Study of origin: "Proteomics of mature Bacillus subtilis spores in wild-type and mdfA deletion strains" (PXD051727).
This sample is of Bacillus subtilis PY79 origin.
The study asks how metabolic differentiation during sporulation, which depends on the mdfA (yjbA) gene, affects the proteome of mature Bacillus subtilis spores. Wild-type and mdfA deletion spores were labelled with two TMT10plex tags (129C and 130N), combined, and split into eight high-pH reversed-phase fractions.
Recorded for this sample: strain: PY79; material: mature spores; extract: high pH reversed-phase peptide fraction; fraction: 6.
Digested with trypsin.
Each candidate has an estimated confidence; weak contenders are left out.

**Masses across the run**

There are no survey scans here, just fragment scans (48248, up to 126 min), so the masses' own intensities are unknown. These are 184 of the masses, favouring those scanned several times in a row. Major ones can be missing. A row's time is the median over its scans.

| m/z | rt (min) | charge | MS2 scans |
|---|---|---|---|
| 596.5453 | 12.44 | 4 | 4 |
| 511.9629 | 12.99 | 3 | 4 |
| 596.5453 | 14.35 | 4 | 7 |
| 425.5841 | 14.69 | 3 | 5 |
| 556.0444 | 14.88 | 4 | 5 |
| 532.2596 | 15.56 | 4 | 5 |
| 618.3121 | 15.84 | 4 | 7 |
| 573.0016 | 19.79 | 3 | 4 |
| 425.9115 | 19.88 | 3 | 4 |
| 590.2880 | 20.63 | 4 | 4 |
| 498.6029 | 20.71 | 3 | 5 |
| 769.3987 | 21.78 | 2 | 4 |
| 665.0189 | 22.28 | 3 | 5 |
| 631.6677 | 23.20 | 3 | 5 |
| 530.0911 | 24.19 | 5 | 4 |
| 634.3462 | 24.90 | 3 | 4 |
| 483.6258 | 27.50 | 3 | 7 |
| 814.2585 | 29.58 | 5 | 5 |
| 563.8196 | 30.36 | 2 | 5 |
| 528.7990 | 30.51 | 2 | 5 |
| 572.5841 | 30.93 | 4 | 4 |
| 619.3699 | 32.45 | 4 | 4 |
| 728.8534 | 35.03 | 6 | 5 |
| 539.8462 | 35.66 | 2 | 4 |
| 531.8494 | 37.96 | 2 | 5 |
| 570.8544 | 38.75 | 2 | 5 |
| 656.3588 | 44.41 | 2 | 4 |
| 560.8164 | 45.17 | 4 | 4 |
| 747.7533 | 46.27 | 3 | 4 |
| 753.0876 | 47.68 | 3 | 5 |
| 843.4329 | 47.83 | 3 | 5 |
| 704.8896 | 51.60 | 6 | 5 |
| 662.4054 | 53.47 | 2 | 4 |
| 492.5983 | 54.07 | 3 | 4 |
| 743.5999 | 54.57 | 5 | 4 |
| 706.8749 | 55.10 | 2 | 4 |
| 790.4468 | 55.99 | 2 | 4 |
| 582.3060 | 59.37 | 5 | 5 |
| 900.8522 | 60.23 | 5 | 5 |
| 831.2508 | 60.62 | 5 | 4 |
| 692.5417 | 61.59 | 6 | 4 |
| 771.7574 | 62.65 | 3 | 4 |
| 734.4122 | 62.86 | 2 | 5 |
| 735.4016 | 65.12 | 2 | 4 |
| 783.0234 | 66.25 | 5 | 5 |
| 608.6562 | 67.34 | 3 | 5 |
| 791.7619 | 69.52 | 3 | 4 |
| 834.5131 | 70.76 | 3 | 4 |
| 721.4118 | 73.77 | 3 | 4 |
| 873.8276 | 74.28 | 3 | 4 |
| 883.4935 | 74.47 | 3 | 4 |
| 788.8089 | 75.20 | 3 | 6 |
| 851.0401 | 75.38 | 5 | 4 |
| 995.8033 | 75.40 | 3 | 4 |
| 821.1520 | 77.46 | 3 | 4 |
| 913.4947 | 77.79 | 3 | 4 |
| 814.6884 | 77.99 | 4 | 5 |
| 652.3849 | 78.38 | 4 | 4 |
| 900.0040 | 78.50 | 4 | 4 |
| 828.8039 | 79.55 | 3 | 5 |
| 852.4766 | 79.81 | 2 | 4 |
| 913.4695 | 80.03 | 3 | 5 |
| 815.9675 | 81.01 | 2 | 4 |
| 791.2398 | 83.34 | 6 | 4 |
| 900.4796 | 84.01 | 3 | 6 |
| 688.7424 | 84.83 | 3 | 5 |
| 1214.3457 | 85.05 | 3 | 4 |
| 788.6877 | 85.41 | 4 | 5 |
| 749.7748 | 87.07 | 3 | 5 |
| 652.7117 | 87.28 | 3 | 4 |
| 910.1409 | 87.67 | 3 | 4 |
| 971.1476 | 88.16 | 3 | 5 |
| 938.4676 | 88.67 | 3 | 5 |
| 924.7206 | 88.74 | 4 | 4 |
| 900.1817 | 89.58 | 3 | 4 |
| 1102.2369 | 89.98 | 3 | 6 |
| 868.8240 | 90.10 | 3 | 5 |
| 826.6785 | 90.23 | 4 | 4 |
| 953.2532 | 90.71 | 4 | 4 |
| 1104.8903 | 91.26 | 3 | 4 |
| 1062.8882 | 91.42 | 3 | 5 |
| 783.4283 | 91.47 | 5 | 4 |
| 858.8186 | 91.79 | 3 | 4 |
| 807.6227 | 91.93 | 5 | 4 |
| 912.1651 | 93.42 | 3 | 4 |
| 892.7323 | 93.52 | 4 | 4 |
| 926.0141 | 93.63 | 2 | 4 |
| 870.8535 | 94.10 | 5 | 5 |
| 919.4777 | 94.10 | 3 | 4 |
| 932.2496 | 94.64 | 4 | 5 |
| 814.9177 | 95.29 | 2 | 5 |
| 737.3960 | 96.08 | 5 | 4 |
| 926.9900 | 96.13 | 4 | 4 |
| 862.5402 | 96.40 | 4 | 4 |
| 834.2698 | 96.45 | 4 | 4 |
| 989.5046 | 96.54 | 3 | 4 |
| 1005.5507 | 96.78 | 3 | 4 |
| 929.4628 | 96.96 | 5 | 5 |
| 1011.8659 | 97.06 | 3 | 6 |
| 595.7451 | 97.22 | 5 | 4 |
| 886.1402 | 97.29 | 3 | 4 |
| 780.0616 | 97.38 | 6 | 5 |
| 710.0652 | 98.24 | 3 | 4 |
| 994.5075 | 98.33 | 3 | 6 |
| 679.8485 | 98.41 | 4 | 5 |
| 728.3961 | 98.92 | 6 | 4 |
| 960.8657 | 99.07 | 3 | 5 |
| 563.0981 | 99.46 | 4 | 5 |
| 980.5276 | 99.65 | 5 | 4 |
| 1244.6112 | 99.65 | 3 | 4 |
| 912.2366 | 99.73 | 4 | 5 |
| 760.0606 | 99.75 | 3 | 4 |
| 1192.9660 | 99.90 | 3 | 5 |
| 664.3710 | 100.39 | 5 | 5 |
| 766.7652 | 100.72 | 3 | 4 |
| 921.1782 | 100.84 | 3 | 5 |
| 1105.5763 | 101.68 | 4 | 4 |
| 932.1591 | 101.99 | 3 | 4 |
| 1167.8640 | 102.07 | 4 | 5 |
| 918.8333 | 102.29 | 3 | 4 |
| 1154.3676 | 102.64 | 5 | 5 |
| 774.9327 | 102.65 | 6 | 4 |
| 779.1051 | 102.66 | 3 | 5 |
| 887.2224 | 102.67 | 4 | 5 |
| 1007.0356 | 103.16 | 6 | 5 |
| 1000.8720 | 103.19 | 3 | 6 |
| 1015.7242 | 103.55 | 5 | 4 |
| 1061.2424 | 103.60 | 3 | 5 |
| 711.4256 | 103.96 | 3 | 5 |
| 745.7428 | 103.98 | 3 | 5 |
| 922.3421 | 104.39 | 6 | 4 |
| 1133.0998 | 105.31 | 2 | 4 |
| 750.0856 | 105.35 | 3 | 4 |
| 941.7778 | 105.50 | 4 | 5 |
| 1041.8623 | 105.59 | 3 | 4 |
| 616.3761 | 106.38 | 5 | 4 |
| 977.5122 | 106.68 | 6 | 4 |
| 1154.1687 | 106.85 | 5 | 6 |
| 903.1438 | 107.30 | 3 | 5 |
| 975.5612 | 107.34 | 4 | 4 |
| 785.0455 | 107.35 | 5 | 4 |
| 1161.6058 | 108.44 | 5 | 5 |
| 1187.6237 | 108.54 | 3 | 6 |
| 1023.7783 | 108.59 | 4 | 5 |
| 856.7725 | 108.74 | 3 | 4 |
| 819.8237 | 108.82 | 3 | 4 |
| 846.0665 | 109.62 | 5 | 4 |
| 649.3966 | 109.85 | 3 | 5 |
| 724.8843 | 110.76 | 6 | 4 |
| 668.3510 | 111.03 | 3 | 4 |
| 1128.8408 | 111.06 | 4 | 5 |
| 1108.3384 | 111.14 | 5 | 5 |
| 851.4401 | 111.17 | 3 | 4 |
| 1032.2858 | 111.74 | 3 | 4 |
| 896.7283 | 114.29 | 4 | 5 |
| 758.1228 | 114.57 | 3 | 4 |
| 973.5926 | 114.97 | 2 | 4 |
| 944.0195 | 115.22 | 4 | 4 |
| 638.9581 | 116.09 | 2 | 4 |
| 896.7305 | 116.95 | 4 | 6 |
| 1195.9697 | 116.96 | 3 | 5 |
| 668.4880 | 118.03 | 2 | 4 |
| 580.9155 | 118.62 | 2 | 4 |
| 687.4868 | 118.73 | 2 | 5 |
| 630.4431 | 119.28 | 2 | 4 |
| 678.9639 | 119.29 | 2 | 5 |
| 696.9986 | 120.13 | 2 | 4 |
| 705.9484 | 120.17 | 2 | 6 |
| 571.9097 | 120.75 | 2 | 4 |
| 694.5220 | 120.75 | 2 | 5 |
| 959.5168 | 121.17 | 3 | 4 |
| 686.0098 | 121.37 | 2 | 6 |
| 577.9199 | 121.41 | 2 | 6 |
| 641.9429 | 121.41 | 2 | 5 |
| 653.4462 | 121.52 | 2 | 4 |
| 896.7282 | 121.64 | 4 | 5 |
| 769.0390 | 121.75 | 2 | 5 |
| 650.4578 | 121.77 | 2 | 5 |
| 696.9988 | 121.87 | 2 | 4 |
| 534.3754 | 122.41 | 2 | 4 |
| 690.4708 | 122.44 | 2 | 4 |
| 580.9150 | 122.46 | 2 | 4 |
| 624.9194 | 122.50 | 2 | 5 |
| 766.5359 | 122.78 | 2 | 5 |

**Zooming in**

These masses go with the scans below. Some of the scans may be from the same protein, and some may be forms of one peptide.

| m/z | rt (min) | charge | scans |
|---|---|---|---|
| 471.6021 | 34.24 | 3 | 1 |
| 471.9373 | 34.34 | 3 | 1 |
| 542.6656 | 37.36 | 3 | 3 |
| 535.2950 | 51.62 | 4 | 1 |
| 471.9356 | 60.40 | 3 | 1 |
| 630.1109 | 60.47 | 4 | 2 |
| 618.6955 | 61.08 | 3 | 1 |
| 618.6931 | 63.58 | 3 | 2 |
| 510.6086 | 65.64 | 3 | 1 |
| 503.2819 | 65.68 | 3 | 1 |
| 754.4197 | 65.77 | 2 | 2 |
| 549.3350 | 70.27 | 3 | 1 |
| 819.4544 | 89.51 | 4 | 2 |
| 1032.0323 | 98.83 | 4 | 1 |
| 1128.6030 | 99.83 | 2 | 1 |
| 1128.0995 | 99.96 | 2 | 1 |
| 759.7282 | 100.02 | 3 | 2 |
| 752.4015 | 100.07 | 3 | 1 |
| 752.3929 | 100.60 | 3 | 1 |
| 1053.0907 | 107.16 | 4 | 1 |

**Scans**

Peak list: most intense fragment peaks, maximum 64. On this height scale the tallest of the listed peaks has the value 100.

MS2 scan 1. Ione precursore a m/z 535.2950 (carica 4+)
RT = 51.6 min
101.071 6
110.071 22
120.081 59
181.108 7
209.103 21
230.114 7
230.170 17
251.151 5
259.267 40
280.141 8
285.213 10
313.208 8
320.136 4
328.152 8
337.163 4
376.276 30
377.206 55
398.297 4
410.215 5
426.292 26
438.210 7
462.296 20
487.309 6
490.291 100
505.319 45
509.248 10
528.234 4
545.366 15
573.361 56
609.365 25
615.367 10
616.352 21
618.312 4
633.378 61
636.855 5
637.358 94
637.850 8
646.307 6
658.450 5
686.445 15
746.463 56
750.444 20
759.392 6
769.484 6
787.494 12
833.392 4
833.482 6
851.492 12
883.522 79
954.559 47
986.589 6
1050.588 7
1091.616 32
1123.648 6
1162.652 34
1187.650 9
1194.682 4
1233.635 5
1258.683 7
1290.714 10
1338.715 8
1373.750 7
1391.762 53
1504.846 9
Identified fragments: -
Rank 1: unknown
Several fragments fit a peptide of similar m/z: [TMT6plex]-M[Oxidation]LFITQAHAHLQEK[TMT6plex], charge 4, m/z 536.05; its peaks: y1 376.276, b2 490.291, y2 505.319, y3 633.378, b3 637.358, y4 746.463, b4 750.444, b5 851.492, y5 883.522, y6 954.559, b7 1050.588, y7 1091.616, y8 1162.652, b8 1187.650, b9 1258.683, y9 1290.714, y10 1391.762, y11 1504.846

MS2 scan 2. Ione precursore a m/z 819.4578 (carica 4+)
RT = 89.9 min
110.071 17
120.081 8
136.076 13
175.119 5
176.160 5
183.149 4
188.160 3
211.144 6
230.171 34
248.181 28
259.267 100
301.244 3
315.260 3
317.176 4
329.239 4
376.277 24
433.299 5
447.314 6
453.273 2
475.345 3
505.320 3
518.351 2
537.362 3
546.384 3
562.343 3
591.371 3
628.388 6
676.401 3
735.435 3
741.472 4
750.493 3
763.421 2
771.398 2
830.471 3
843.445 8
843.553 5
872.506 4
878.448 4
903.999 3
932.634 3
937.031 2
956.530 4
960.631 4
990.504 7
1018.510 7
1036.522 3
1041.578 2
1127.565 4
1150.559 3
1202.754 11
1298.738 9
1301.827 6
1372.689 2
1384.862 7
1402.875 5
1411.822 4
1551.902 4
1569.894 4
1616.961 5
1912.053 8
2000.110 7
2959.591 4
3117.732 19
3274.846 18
Identified fragments:
Imm-H: 110.071
Imm-F: 120.081
Imm-Y: 136.076
y1: 175.119
cleaved tag: 230.171
internal PLIE: 453.273
b5^2+: 537.362
b2: 750.493
y7: 830.471
a4: 932.634
b4: 960.631
y8: 990.504
y18^2+: 1036.522
y9: 1127.565
b6: 1202.754
b7: 1301.827
b8-18: 1384.862
b8: 1402.875
b10: 1616.961
Rank 1: [TMT6plex]-K[TMT6plex]YPLIEVTVDQASPFHC[Carbamidomethyl]LNEVSIR via the M+1 peak
Assignment confidence: fairly high, 90%
From: NAD kinase 2 (nadK2, O34934)

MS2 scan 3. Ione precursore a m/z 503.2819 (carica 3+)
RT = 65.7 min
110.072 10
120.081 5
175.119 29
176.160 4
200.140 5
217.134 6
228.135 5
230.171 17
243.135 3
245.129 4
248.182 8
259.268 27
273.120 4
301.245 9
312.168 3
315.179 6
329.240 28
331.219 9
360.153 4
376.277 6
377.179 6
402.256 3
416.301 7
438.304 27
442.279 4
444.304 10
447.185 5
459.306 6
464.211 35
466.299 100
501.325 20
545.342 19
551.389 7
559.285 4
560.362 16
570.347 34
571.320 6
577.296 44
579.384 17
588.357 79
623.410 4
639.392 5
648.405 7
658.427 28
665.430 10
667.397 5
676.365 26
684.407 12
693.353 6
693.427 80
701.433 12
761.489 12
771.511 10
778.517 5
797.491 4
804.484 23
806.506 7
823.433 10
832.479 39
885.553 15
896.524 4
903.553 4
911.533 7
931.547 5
Identified fragments:
Imm-F: 120.081
y1: 175.119
cleaved tag: 230.171
y2-17: 273.120
b1: 331.219
y3-17: 360.153
y3: 377.179
b2: 444.304
y4-17: 447.185
y4: 464.211
b3: 501.325
y5-18: 559.285
a4: 560.362
b4-18: 570.347
y5: 577.296
b4: 588.357
b5-18: 667.397
y6: 676.365
a6: 804.484
y7: 823.433
b6: 832.479
a7: 903.553
b7: 931.547
Rank 1: [TMT6plex]-TLGSPFVLSSDR
Assignment confidence: high, 99%
From: NAD kinase 2 (nadK2, O34934)

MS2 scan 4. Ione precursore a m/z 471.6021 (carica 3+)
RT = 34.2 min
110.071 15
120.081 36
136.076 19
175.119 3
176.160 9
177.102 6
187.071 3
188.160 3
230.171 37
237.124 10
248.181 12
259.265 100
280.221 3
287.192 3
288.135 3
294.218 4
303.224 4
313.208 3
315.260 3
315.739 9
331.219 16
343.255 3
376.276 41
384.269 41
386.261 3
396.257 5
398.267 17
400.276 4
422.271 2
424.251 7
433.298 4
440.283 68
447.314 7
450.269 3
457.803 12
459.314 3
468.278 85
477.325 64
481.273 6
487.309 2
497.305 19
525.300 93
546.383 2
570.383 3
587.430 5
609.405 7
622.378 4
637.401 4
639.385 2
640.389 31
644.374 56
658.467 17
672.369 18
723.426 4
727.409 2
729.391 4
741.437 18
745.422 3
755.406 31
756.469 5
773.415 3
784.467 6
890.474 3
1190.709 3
Identified fragments:
Imm-H: 110.071
Imm-F: 120.081
Imm-Y: 136.076
cleaved tag: 230.171
a1: 303.224
b1: 331.219
y1: 376.276
a2: 440.283
b2-18: 450.269
y2-18: 459.314
b2: 468.278
y2: 477.325
a3: 497.305
b3: 525.300
y3-18: 622.378
y3: 640.389
a4: 644.374
b4: 672.369
y4-18: 723.426
y4: 741.437
a5: 745.422
b5-18: 755.406
b5: 773.415
Rank 1: [TMT6plex]-THGFTYTK[TMT6plex]
Assignment confidence: high, 99%
From: ABC transporter permease protein YxdM (yxdM, P42424)

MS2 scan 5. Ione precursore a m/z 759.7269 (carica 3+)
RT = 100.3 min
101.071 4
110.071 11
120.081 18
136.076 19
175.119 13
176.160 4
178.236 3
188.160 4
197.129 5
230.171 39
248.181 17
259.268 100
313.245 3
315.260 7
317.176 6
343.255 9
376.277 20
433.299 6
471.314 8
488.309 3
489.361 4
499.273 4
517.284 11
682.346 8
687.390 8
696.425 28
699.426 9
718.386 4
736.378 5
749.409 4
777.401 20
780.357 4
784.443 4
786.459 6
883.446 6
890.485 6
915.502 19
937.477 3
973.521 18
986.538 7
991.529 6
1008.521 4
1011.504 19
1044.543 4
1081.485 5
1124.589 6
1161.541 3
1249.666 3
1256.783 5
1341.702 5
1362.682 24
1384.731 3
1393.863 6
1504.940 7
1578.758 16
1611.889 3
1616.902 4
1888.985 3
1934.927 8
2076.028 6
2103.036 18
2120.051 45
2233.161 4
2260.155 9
Identified fragments:
Imm-Q: 101.071
Imm-F: 120.081
Imm-Y: 136.076
y1: 175.119
cleaved tag: 230.171
a1: 315.260
b1: 343.255
b2: 471.314
b4: 699.426
y7: 718.386
b6: 937.477
b7: 1008.521
b9: 1249.666
y14: 1578.758
y17: 1934.927
Rank 1: [TMT6plex]-LQIDTDAIQYFGSLATNR with a sodium ion in place of a proton (+21.982 Da); the site is not settled
Assignment confidence: low, 40%
Not ruled out: another sequence or form - low, 60%
From: Putative triphosphatase YjbK (yjbK, O31609), if the peptide is right

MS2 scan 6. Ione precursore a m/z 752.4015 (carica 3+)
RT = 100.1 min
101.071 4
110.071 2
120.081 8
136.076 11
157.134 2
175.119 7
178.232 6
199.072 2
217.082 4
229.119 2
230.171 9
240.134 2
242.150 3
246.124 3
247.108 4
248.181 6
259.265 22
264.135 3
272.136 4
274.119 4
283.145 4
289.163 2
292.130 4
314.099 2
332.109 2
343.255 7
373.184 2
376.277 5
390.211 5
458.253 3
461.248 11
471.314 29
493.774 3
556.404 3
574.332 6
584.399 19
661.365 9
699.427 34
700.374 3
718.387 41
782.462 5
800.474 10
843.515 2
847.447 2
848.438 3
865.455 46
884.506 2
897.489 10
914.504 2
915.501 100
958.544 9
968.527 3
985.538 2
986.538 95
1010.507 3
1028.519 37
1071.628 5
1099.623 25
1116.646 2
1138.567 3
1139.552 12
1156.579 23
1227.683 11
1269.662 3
Identified fragments:
Imm-Q: 101.071
Imm-F: 120.081
Imm-Y: 136.076
y1: 175.119
internal DT-18: 199.072
internal DT: 217.082
internal ID: 229.119
cleaved tag: 230.171
internal QI: 242.150
internal QY-28: 264.135
y2-17: 272.136
y2: 289.163
internal QY: 292.130
internal DTD-18: 314.099
internal DTD: 332.109
b1: 343.255
y3-17: 373.184
y3: 390.211
y4: 461.248
b2: 471.314
a3: 556.404
y5: 574.332
b3: 584.399
y6: 661.365
b4: 699.427
y7-18: 700.374
y7: 718.387
b5-18: 782.462
b5: 800.474
y8-18: 847.447
y8: 865.455
b6-18: 897.489
b6: 915.501
a7: 958.544
b7-18: 968.527
b7: 986.538
y9-18: 1010.507
y9: 1028.519
a8: 1071.628
b8: 1099.623
y10-18: 1138.567
y10-17: 1139.552
y10: 1156.579
b9: 1227.683
y11: 1269.662
Rank 1: [TMT6plex]-LQIDTDAIQYFGSLATNR
Assignment confidence: high, 99%
From: Putative triphosphatase YjbK (yjbK, O31609)

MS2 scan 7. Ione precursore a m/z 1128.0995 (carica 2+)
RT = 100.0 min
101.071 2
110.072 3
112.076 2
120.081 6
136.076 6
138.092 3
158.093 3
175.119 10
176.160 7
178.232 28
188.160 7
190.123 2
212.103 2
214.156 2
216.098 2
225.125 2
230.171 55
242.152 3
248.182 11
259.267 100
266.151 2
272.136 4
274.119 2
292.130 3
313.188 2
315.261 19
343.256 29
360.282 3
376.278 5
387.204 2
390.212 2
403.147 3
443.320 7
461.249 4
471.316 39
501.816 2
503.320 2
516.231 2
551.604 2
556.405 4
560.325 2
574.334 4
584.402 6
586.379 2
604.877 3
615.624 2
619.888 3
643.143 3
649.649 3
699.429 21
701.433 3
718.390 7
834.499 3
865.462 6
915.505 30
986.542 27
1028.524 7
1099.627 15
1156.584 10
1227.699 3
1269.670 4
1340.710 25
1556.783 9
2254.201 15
Same neutral mass as scan 6, at another charge and at about the same time. Recurring here: that scan's y3, y4, y5, y7, y8, y9, y10 and y11.
Identified fragments:
Imm-Q: 101.071
Imm-F: 120.081
Imm-Y: 136.076
y1-17: 158.093
y1: 175.119
internal QI-28: 214.156
internal TN: 216.098
cleaved tag: 230.171
internal QI: 242.152
y2-17: 272.136
internal QY: 292.130
internal AIQ: 313.188
a1: 315.261
b1: 343.256
y3: 390.212
internal DTDA: 403.147
a2: 443.320
y4: 461.249
b2: 471.316
a3: 556.405
y5: 574.334
b3: 584.402
b4: 699.429
y7: 718.390
y8: 865.462
b6: 915.505
b7: 986.542
y9: 1028.524
b8: 1099.627
y10: 1156.584
y11: 1269.670
y12: 1340.710
y14: 1556.783
Rank 1: [TMT6plex]-LQIDTDAIQYFGSLATNR
Assignment confidence: high, 99%
From: Putative triphosphatase YjbK (yjbK, O31609)

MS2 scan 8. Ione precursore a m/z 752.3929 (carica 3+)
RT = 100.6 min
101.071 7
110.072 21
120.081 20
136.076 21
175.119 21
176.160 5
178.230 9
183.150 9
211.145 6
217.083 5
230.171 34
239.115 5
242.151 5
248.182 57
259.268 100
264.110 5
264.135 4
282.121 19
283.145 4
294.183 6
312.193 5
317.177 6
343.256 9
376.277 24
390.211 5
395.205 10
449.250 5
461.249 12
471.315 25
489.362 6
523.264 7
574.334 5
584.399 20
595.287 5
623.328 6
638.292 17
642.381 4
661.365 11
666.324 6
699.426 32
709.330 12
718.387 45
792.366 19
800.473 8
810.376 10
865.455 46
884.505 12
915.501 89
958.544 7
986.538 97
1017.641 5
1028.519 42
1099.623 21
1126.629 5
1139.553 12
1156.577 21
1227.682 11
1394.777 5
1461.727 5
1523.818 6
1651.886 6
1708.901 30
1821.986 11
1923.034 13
The same precursor as scan 6. The peaks in common include scan 6's y3, y4, y5, y6, y7, y8, y9 and y10.
Identified fragments:
Imm-Q: 101.071
Imm-F: 120.081
Imm-Y: 136.076
y1: 175.119
internal DT: 217.083
cleaved tag: 230.171
internal QI: 242.151
b1: 343.256
y3: 390.211
y4: 461.249
b2: 471.315
y5: 574.334
b3: 584.399
y6: 661.365
b4: 699.426
y7: 718.387
b5: 800.473
y8: 865.455
b6: 915.501
a7: 958.544
b7: 986.538
y9: 1028.519
b8: 1099.623
y10-17: 1139.553
y10: 1156.577
b9: 1227.682
Rank 1: [TMT6plex]-LQIDTDAIQYFGSLATNR
Assignment confidence: fairly high, 90%
From: Putative triphosphatase YjbK (yjbK, O31609)

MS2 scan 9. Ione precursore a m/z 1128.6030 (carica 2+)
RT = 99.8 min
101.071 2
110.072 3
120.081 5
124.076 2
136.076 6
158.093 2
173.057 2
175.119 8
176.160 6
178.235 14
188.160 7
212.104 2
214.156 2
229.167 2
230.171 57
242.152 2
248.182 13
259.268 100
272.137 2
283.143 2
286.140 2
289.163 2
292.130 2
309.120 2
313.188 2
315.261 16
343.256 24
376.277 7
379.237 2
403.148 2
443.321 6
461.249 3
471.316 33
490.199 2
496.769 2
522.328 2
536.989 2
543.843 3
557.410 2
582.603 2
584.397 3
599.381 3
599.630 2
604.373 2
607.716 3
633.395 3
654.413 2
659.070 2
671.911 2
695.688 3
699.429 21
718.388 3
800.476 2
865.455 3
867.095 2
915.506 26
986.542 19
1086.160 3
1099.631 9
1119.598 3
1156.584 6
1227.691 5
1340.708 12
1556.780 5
Identified fragments:
Imm-Q: 101.071
Imm-F: 120.081
Imm-Y: 136.076
y1-17: 158.093
y1: 175.119
internal QI-28: 214.156
cleaved tag: 230.171
internal QI: 242.152
y2-17: 272.137
y2: 289.163
internal QY: 292.130
internal AIQ: 313.188
a1: 315.261
b1: 343.256
internal DTDA: 403.148
a2: 443.321
y4: 461.249
b2: 471.316
b3: 584.397
b4: 699.429
y7: 718.388
b5: 800.476
y8: 865.455
b6: 915.506
b7: 986.542
b8: 1099.631
precursor-17^2+: 1119.598
y10: 1156.584
b9: 1227.691
y12: 1340.708
y14: 1556.780
Rank 1: [TMT6plex]-LQIDTDAIQYFGSLATNR via the M+1 peak
Assignment confidence: high, 99%
From: Putative triphosphatase YjbK (yjbK, O31609)

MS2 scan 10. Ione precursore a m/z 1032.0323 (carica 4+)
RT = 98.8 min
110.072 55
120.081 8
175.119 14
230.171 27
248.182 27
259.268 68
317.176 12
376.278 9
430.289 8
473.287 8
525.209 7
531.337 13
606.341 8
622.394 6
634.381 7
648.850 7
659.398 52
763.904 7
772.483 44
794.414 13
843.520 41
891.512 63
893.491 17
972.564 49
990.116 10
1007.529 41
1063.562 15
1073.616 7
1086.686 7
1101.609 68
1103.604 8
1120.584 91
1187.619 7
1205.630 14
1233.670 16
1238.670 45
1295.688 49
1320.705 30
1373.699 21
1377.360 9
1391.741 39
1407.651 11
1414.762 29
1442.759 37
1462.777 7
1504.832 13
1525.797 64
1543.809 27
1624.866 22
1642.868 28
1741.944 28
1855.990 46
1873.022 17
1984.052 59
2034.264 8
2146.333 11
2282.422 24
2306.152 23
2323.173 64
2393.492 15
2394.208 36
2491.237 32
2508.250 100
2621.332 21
Identified fragments:
Imm-H: 110.072
Imm-F: 120.081
y1: 175.119
cleaved tag: 230.171
b2: 430.289
y4: 473.287
b3: 531.337
b4: 659.398
b5: 772.483
b6: 843.520
y8: 891.512
y18-17^2+: 893.491
b7: 972.564
y10: 1063.562
a8: 1073.616
b8: 1101.609
y11: 1120.584
y12: 1233.670
b9: 1238.670
b10: 1295.688
y13: 1320.705
y14: 1391.741
a11: 1414.762
b11: 1442.759
y15: 1504.832
b12-18: 1525.797
b12: 1543.809
b13-18: 1624.866
b13: 1642.868
b14: 1741.944
b15: 1855.990
b16: 1984.052
b19-17: 2306.152
b19: 2323.173
b20: 2394.208
b21-17: 2491.237
b21: 2508.250
b22: 2621.332
Rank 1: [TMT6plex]-SLTQLAEEHGFTVVNQHSDANIIASIGGDGTFLQAVR
Assignment confidence: high, 99%
From: NAD kinase 2 (nadK2, O34934)

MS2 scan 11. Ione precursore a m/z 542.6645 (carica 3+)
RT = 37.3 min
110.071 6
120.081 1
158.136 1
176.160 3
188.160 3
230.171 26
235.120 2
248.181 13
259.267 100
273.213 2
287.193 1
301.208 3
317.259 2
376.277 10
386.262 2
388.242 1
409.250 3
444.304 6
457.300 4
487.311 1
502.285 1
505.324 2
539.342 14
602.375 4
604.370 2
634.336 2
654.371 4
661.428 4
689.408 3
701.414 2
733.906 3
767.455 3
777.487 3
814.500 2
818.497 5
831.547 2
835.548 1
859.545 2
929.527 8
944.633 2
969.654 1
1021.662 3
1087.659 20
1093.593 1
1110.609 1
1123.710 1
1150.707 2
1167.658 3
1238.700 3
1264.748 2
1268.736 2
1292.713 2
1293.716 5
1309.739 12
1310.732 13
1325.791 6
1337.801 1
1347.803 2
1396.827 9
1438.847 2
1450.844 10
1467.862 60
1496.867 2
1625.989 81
Identified fragments:
cleaved tag: 230.171
a1: 273.213
b1: 301.208
y1: 376.277
b2: 388.242
b3: 502.285
y2: 539.342
y3: 654.371
y4: 767.455
a4: 831.547
b4: 859.545
b6: 1087.659
y7: 1325.791
precursor: 1625.989
Rank 1: [TMT6plex]-ASNK[TMT6plex]LDYK[TMT6plex]
Assignment confidence: fairly high, 90%
From: Uncharacterized protein YpmS (ypmS, P54179)

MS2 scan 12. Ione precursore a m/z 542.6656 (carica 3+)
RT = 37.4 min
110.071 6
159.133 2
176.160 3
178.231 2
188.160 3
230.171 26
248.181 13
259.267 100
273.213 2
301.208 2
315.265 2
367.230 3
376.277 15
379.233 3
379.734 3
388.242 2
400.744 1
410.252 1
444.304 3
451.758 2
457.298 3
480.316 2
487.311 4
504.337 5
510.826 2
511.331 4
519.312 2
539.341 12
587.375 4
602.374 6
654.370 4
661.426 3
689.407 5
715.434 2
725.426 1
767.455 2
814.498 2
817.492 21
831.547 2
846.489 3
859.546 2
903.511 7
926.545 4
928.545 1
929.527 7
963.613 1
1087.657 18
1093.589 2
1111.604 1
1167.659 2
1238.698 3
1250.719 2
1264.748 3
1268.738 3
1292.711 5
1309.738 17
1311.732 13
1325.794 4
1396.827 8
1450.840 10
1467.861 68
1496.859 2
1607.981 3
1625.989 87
The same precursor as scan 11 and at about the same time. The peaks in common include scan 11's b2, b4, b6, y1, y2, y3, y4 and y7.
Identified fragments:
cleaved tag: 230.171
a1: 273.213
b1: 301.208
y1: 376.277
b2: 388.242
y2: 539.341
y3: 654.370
y4: 767.455
a4: 831.547
b4: 859.546
b6: 1087.657
b7: 1250.719
y7: 1325.794
precursor: 1625.989
Rank 1: [TMT6plex]-ASNK[TMT6plex]LDYK[TMT6plex]
Assignment confidence: fairly high, 90%
From: Uncharacterized protein YpmS (ypmS, P54179)

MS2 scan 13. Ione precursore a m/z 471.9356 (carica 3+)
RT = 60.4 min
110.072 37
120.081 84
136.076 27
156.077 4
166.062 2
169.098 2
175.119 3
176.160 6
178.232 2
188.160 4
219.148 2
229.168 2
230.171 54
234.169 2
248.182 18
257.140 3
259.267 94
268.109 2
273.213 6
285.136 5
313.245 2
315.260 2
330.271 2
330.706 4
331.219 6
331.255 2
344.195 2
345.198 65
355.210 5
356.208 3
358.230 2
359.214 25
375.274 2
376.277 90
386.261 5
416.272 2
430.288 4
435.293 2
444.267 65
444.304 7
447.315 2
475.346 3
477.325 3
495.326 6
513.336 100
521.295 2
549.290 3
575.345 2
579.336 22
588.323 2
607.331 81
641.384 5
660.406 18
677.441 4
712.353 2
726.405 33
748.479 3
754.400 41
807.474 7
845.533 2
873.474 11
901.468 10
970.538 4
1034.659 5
Identified fragments:
Imm-H: 110.072
Imm-F: 120.081
Imm-Y: 136.076
cleaved tag: 230.171
internal FH-28: 257.140
internal FH: 285.136
y3^2+: 330.706
b1: 345.198
y1: 376.277
a2: 416.272
b2: 444.267
y2-18: 495.326
y2: 513.336
a3: 579.336
b3: 607.331
y3: 660.406
a4: 726.405
b4: 754.400
y4: 807.474
a5: 873.474
b5: 901.468
y5: 970.538
Rank 1: [TMT6plex]-N[Deamidated]VYFFHK[TMT6plex]
Assignment confidence: high, 99%
From: NAD kinase 2 (nadK2, O34934)

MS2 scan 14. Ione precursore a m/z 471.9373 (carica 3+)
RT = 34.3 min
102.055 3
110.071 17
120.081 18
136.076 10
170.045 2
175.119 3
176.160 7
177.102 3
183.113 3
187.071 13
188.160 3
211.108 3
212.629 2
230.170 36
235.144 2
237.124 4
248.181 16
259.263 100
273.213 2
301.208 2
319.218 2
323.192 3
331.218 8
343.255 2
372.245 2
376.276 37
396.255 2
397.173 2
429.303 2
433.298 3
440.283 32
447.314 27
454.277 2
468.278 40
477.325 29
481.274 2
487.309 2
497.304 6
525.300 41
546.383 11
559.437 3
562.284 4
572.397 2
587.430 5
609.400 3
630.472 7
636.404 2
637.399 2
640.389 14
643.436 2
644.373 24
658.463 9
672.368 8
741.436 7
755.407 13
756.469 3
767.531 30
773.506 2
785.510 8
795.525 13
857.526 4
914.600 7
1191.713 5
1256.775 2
Identified fragments:
Imm-H: 110.071
Imm-F: 120.081
Imm-Y: 136.076
cleaved tag: 230.170
b1: 331.218
y1: 376.276
a2: 440.283
b2: 468.278
y2: 477.325
a3: 497.304
b3: 525.300
y3: 640.389
a4: 644.373
b4: 672.368
y4: 741.436
b5-18: 755.407
Rank 1: [TMT6plex]-THGFTYTK[TMT6plex] via the M+1 peak
Assignment confidence: high, 99%
From: ABC transporter permease protein YxdM (yxdM, P42424)

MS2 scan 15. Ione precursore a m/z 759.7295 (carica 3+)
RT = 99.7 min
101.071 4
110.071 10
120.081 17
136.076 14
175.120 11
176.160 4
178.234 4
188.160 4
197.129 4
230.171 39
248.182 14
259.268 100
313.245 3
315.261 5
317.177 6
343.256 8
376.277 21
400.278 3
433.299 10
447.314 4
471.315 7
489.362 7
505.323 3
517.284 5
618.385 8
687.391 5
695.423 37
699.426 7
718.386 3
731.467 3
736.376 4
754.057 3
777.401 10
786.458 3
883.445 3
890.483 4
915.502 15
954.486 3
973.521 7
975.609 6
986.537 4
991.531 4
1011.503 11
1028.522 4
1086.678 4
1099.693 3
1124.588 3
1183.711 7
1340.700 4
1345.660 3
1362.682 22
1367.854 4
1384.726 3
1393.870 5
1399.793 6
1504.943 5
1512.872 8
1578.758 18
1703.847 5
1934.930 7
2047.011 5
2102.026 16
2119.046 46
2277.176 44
Identified fragments: -
Rank 1: not identified

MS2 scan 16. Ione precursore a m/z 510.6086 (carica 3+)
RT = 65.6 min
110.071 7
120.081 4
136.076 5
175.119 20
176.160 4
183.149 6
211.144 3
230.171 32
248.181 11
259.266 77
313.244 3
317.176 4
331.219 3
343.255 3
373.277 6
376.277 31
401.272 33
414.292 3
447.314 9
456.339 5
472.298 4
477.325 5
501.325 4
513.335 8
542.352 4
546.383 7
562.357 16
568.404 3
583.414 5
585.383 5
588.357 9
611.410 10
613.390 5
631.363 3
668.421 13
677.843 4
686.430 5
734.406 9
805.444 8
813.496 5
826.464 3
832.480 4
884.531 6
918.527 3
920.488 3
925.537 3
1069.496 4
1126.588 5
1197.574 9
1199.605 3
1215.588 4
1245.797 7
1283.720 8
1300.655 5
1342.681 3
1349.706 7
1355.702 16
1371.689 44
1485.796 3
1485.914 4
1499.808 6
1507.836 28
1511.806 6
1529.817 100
Identified fragments:
Imm-F: 120.081
y1: 175.119
cleaved tag: 230.171
b1: 331.219
b3: 501.325
b4: 588.357
b6: 832.480
y10-17: 1069.496
y11: 1199.605
b11: 1355.702
precursor: 1529.817
Rank 1: [TMT6plex]-TLGSPFVLSSDR plus a sodium ion in place of a proton (+21.982 Da), site not determined
Assignment confidence: very low, 25%
Not ruled out: another sequence or form - medium, 75%
From: NAD kinase 2 (nadK2, O34934), if the peptide is right

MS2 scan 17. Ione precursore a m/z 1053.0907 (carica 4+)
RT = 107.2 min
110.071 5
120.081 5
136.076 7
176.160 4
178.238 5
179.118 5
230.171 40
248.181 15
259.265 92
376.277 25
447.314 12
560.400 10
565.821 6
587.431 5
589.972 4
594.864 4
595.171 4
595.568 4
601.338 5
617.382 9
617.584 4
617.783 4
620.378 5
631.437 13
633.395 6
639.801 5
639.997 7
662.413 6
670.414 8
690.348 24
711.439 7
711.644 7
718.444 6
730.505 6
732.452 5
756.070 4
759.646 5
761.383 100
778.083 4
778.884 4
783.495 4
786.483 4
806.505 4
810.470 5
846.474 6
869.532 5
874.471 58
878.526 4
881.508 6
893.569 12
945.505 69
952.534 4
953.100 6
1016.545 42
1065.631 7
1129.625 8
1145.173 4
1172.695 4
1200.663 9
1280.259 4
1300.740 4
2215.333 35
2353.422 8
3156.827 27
Identified fragments: -
Rank 1: no reliable match

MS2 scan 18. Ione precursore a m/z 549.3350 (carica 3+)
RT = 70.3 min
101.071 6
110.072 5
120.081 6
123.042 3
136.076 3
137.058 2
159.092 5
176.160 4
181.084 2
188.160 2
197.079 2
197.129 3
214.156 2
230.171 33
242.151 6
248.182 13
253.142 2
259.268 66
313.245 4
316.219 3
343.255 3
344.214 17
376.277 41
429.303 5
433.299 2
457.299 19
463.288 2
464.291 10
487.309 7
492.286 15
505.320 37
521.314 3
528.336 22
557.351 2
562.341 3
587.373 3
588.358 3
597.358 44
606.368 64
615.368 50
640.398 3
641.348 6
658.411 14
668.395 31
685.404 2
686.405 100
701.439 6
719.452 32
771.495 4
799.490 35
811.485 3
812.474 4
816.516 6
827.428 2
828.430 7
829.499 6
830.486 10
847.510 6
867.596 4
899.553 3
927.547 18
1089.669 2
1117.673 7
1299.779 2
Identified fragments:
Imm-Q: 101.071
internal LQ-28: 214.156
cleaved tag: 230.171
internal LQ: 242.151
a1: 316.219
b1: 344.214
y1: 376.277
a2: 429.303
b2: 457.299
y2-18: 487.309
y2: 505.320
b3: 528.336
a4: 587.373
y3-18: 588.358
b4-18: 597.358
y3: 606.368
b4: 615.368
a5: 658.411
b5-18: 668.395
b5: 686.405
y4-18: 701.439
y4: 719.452
a6: 771.495
b6: 799.490
y5-18: 829.499
y5-17: 830.486
y5: 847.510
a7: 899.553
b7: 927.547
Rank 1: [TMT6plex]-NIASALQLTEK[TMT6plex]
Assignment confidence: high, 99%
From: Putative triphosphatase YjbK (yjbK, O31609)

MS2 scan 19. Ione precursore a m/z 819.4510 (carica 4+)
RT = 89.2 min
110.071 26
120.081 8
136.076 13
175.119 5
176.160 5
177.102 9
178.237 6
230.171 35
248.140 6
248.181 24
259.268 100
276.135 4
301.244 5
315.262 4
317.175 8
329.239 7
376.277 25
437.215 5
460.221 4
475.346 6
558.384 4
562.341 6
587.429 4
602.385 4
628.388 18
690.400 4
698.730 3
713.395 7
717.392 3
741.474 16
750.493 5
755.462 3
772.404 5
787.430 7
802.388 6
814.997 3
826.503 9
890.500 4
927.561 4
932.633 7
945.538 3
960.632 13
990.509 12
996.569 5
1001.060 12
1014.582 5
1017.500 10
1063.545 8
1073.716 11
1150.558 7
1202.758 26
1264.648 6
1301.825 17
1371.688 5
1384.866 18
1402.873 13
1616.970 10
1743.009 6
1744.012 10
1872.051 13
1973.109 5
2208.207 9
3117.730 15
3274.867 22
Identified fragments:
Imm-H: 110.071
Imm-F: 120.081
Imm-Y: 136.076
y1: 175.119
cleaved tag: 230.171
b1: 587.429
y6: 717.392
b2: 750.493
a4: 932.633
b4: 960.632
y8: 990.509
b5: 1073.716
b6: 1202.758
b7: 1301.825
y11: 1371.688
b8-18: 1384.866
b8: 1402.873
b10: 1616.970
Rank 1: [TMT6plex]-K[TMT6plex]YPLIEVTVDQASPFHC[Carbamidomethyl]LNEVSIR via the M+1 peak
Assignment confidence: high, 98%
From: NAD kinase 2 (nadK2, O34934)

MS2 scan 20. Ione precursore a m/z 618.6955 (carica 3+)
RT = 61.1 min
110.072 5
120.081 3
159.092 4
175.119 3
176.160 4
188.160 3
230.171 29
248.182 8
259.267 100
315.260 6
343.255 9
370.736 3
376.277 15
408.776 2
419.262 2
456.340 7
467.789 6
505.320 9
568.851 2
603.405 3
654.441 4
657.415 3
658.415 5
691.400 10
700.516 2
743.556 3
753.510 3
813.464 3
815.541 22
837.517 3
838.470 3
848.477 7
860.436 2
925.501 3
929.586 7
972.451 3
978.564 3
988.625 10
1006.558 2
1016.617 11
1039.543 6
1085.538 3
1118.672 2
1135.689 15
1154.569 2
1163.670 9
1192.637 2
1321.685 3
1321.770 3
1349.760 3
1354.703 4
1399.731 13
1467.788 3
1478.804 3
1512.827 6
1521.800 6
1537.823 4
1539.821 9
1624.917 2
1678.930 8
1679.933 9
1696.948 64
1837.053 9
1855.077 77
Identified fragments:
Imm-F: 120.081
Imm-W: 159.092
cleaved tag: 230.171
a1: 315.260
b1: 343.255
y1: 376.277
y2: 505.320
y3: 691.400
b2: 700.516
b3: 815.541
y4: 838.470
y5: 925.501
b4: 929.586
a5: 988.625
b5: 1016.617
y6: 1039.543
y7: 1154.569
a7: 1321.770
b7: 1349.760
b8: 1478.804
Rank 1: [TMT6plex]-LK[TMT6plex]DNSFWEK[TMT6plex]
Assignment confidence: high, 99%
From: NAD kinase 2 (nadK2, O34934)

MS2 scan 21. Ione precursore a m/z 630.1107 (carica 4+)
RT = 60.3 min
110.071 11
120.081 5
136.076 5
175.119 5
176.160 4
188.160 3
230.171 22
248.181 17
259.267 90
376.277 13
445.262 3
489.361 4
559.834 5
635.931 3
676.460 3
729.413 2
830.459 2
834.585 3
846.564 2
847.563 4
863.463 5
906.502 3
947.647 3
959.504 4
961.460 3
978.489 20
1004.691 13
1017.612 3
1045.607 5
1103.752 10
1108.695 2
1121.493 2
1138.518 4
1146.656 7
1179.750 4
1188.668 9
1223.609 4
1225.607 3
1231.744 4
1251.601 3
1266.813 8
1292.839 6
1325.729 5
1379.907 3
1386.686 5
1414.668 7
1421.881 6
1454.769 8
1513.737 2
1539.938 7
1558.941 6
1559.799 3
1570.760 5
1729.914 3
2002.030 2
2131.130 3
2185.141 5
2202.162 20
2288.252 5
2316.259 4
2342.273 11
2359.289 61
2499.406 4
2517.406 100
Identified fragments:
Imm-F: 120.081
Imm-Y: 136.076
cleaved tag: 230.171
y1: 376.277
b2: 445.262
y3: 834.585
b5: 863.463
b6-17: 961.460
b6: 978.489
y5: 1004.691
y6: 1103.752
b7-17: 1121.493
b7: 1138.518
a8: 1223.609
b8: 1251.601
y7: 1266.813
y8: 1379.907
b9: 1414.668
b10: 1513.737
y9: 1539.938
b11: 1570.760
precursor: 2517.406
Rank 1: [TMT6plex]-TNFRDDC[Carbamidomethyl]LYVGITK[TMT6plex]K[TMT6plex]
Assignment confidence: high, 99%
From: NAD kinase 2 (nadK2, O34934)

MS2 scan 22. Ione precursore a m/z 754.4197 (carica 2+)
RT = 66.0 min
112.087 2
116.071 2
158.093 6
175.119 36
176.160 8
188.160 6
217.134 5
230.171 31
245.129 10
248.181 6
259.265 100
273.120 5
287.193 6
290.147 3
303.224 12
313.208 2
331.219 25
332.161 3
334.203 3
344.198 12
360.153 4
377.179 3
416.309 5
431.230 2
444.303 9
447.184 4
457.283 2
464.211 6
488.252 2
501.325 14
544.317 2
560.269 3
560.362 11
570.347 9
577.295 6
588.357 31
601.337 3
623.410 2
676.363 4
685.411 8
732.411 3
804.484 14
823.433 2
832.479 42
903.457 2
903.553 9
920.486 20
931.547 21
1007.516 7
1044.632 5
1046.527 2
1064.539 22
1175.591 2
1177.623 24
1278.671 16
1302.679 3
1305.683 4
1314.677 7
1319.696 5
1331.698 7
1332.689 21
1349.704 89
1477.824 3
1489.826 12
The same neutral mass as scan 3, at another charge and at about the same time. The peaks in common include that scan's b6, b7, y1, y3, y4, y5, y6 and y7.
Identified fragments:
Imm-R-17: 112.087
y1-17: 158.093
y1: 175.119
internal PF-28: 217.134
cleaved tag: 230.171
internal PF: 245.129
y2-17: 273.120
y2: 290.147
a1: 303.224
b1: 331.219
internal SPF: 332.161
internal PFV: 344.198
y3-17: 360.153
y3: 377.179
a2: 416.309
internal SPFV: 431.230
b2: 444.303
y4-17: 447.184
internal PFVL: 457.283
y4: 464.211
b3: 501.325
internal PFVLS: 544.317
y5-17: 560.269
a4: 560.362
b4-18: 570.347
y5: 577.295
b4: 588.357
y6: 676.363
b5: 685.411
a6: 804.484
y7: 823.433
b6: 832.479
y8-17: 903.457
a7: 903.553
y8: 920.486
b7: 931.547
y9: 1007.516
b8: 1044.632
y10-18: 1046.527
y10: 1064.539
y11: 1177.623
Rank 1: [TMT6plex]-TLGSPFVLSSDR
Assignment confidence: high, 99%
From: NAD kinase 2 (nadK2, O34934)

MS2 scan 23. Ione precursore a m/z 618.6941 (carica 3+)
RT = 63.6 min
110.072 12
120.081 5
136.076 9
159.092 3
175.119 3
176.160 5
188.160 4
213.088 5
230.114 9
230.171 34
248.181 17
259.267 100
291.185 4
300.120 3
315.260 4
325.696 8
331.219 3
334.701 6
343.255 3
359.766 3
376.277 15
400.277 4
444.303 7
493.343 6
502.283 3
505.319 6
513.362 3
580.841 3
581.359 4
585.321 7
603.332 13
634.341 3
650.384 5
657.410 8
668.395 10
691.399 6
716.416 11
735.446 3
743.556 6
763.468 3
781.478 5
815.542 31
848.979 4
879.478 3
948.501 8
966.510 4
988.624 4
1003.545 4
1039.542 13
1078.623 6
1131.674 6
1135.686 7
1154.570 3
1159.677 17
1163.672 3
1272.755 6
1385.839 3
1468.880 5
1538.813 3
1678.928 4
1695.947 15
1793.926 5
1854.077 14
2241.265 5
The same precursor as scan 20, but 3 min later. The peaks in common include scan 20's b1, b3, y1, y2, y3, y6 and y7.
Identified fragments:
Imm-F: 120.081
Imm-W: 159.092
cleaved tag: 230.171
a1: 315.260
b1: 343.255
y1: 376.277
y2: 505.319
y3: 691.399
b3: 815.542
y6: 1039.542
y7: 1154.570
precursor: 1854.077
Rank 1: [TMT6plex]-LK[TMT6plex]DNSFWEK[TMT6plex]
Assignment confidence: high, 99%
From: NAD kinase 2 (nadK2, O34934)

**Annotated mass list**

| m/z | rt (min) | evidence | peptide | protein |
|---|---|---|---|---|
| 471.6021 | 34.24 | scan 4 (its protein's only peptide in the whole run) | [TMT6plex]-THGFTYTK[TMT6plex] | yxdM (rests on one peptide) |
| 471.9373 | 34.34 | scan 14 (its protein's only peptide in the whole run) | [TMT6plex]-THGFTYTK[TMT6plex] via the M+1 peak | yxdM (rests on one peptide) |
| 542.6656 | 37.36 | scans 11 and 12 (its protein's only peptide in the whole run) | [TMT6plex]-ASNK[TMT6plex]LDYK[TMT6plex] | ypmS (rests on one peptide) |
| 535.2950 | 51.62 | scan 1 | unassigned | - |
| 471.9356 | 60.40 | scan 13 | [TMT6plex]-N[Deamidated]VYFFHK[TMT6plex] | nadK2 |
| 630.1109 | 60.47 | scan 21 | [TMT6plex]-TNFRDDC[Carbamidomethyl]LYVGITK[TMT6plex]K[TMT6plex] | nadK2 |
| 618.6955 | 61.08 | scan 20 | [TMT6plex]-LK[TMT6plex]DNSFWEK[TMT6plex] | nadK2 |
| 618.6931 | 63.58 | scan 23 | [TMT6plex]-LK[TMT6plex]DNSFWEK[TMT6plex] | nadK2 |
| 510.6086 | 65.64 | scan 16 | [TMT6plex]-TLGSPFVLSSDR plus a sodium ion in place of a proton (+21.982 Da), site not determined (only a guess) | nadK2, if the peptide is right |
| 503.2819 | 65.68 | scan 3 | [TMT6plex]-TLGSPFVLSSDR | nadK2 |
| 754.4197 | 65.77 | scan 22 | [TMT6plex]-TLGSPFVLSSDR | nadK2 |
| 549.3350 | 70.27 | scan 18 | [TMT6plex]-NIASALQLTEK[TMT6plex] | yjbK |
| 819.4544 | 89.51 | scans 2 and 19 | [TMT6plex]-K[TMT6plex]YPLIEVTVDQASPFHC[Carbamidomethyl]LNEVSIR via the M+1 peak | nadK2 |
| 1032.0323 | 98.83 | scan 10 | [TMT6plex]-SLTQLAEEHGFTVVNQHSDANIIASIGGDGTFLQAVR | nadK2 |
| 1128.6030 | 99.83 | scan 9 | [TMT6plex]-LQIDTDAIQYFGSLATNR via the M+1 peak | yjbK |
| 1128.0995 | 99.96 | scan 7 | [TMT6plex]-LQIDTDAIQYFGSLATNR | yjbK |
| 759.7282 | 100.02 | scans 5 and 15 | [TMT6plex]-LQIDTDAIQYFGSLATNR with a sodium ion in place of a proton (+21.982 Da); the site is not settled (only a guess) | yjbK, if the peptide is right |
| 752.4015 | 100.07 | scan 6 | [TMT6plex]-LQIDTDAIQYFGSLATNR | yjbK |
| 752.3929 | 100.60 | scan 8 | [TMT6plex]-LQIDTDAIQYFGSLATNR | yjbK |
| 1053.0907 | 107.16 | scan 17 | unassigned | - |

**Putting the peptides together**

- Scans 2, 3, 10, 13, 19, 20, 21, 22 and 23: 6 peptides of NAD kinase 2 (nadK2, O34934). These scans cover residues 7-13, 24-60, 62-76, 106-129, 197-208 and 253-261 of its 267 residues. Scan 16 may belong here too.
- Scans 6, 7, 8, 9 and 18: 2 peptides of Putative triphosphatase YjbK (yjbK, O31609). These scans cover residues 20-30 and 105-122 of its 190 residues. Scan 5 may belong here too.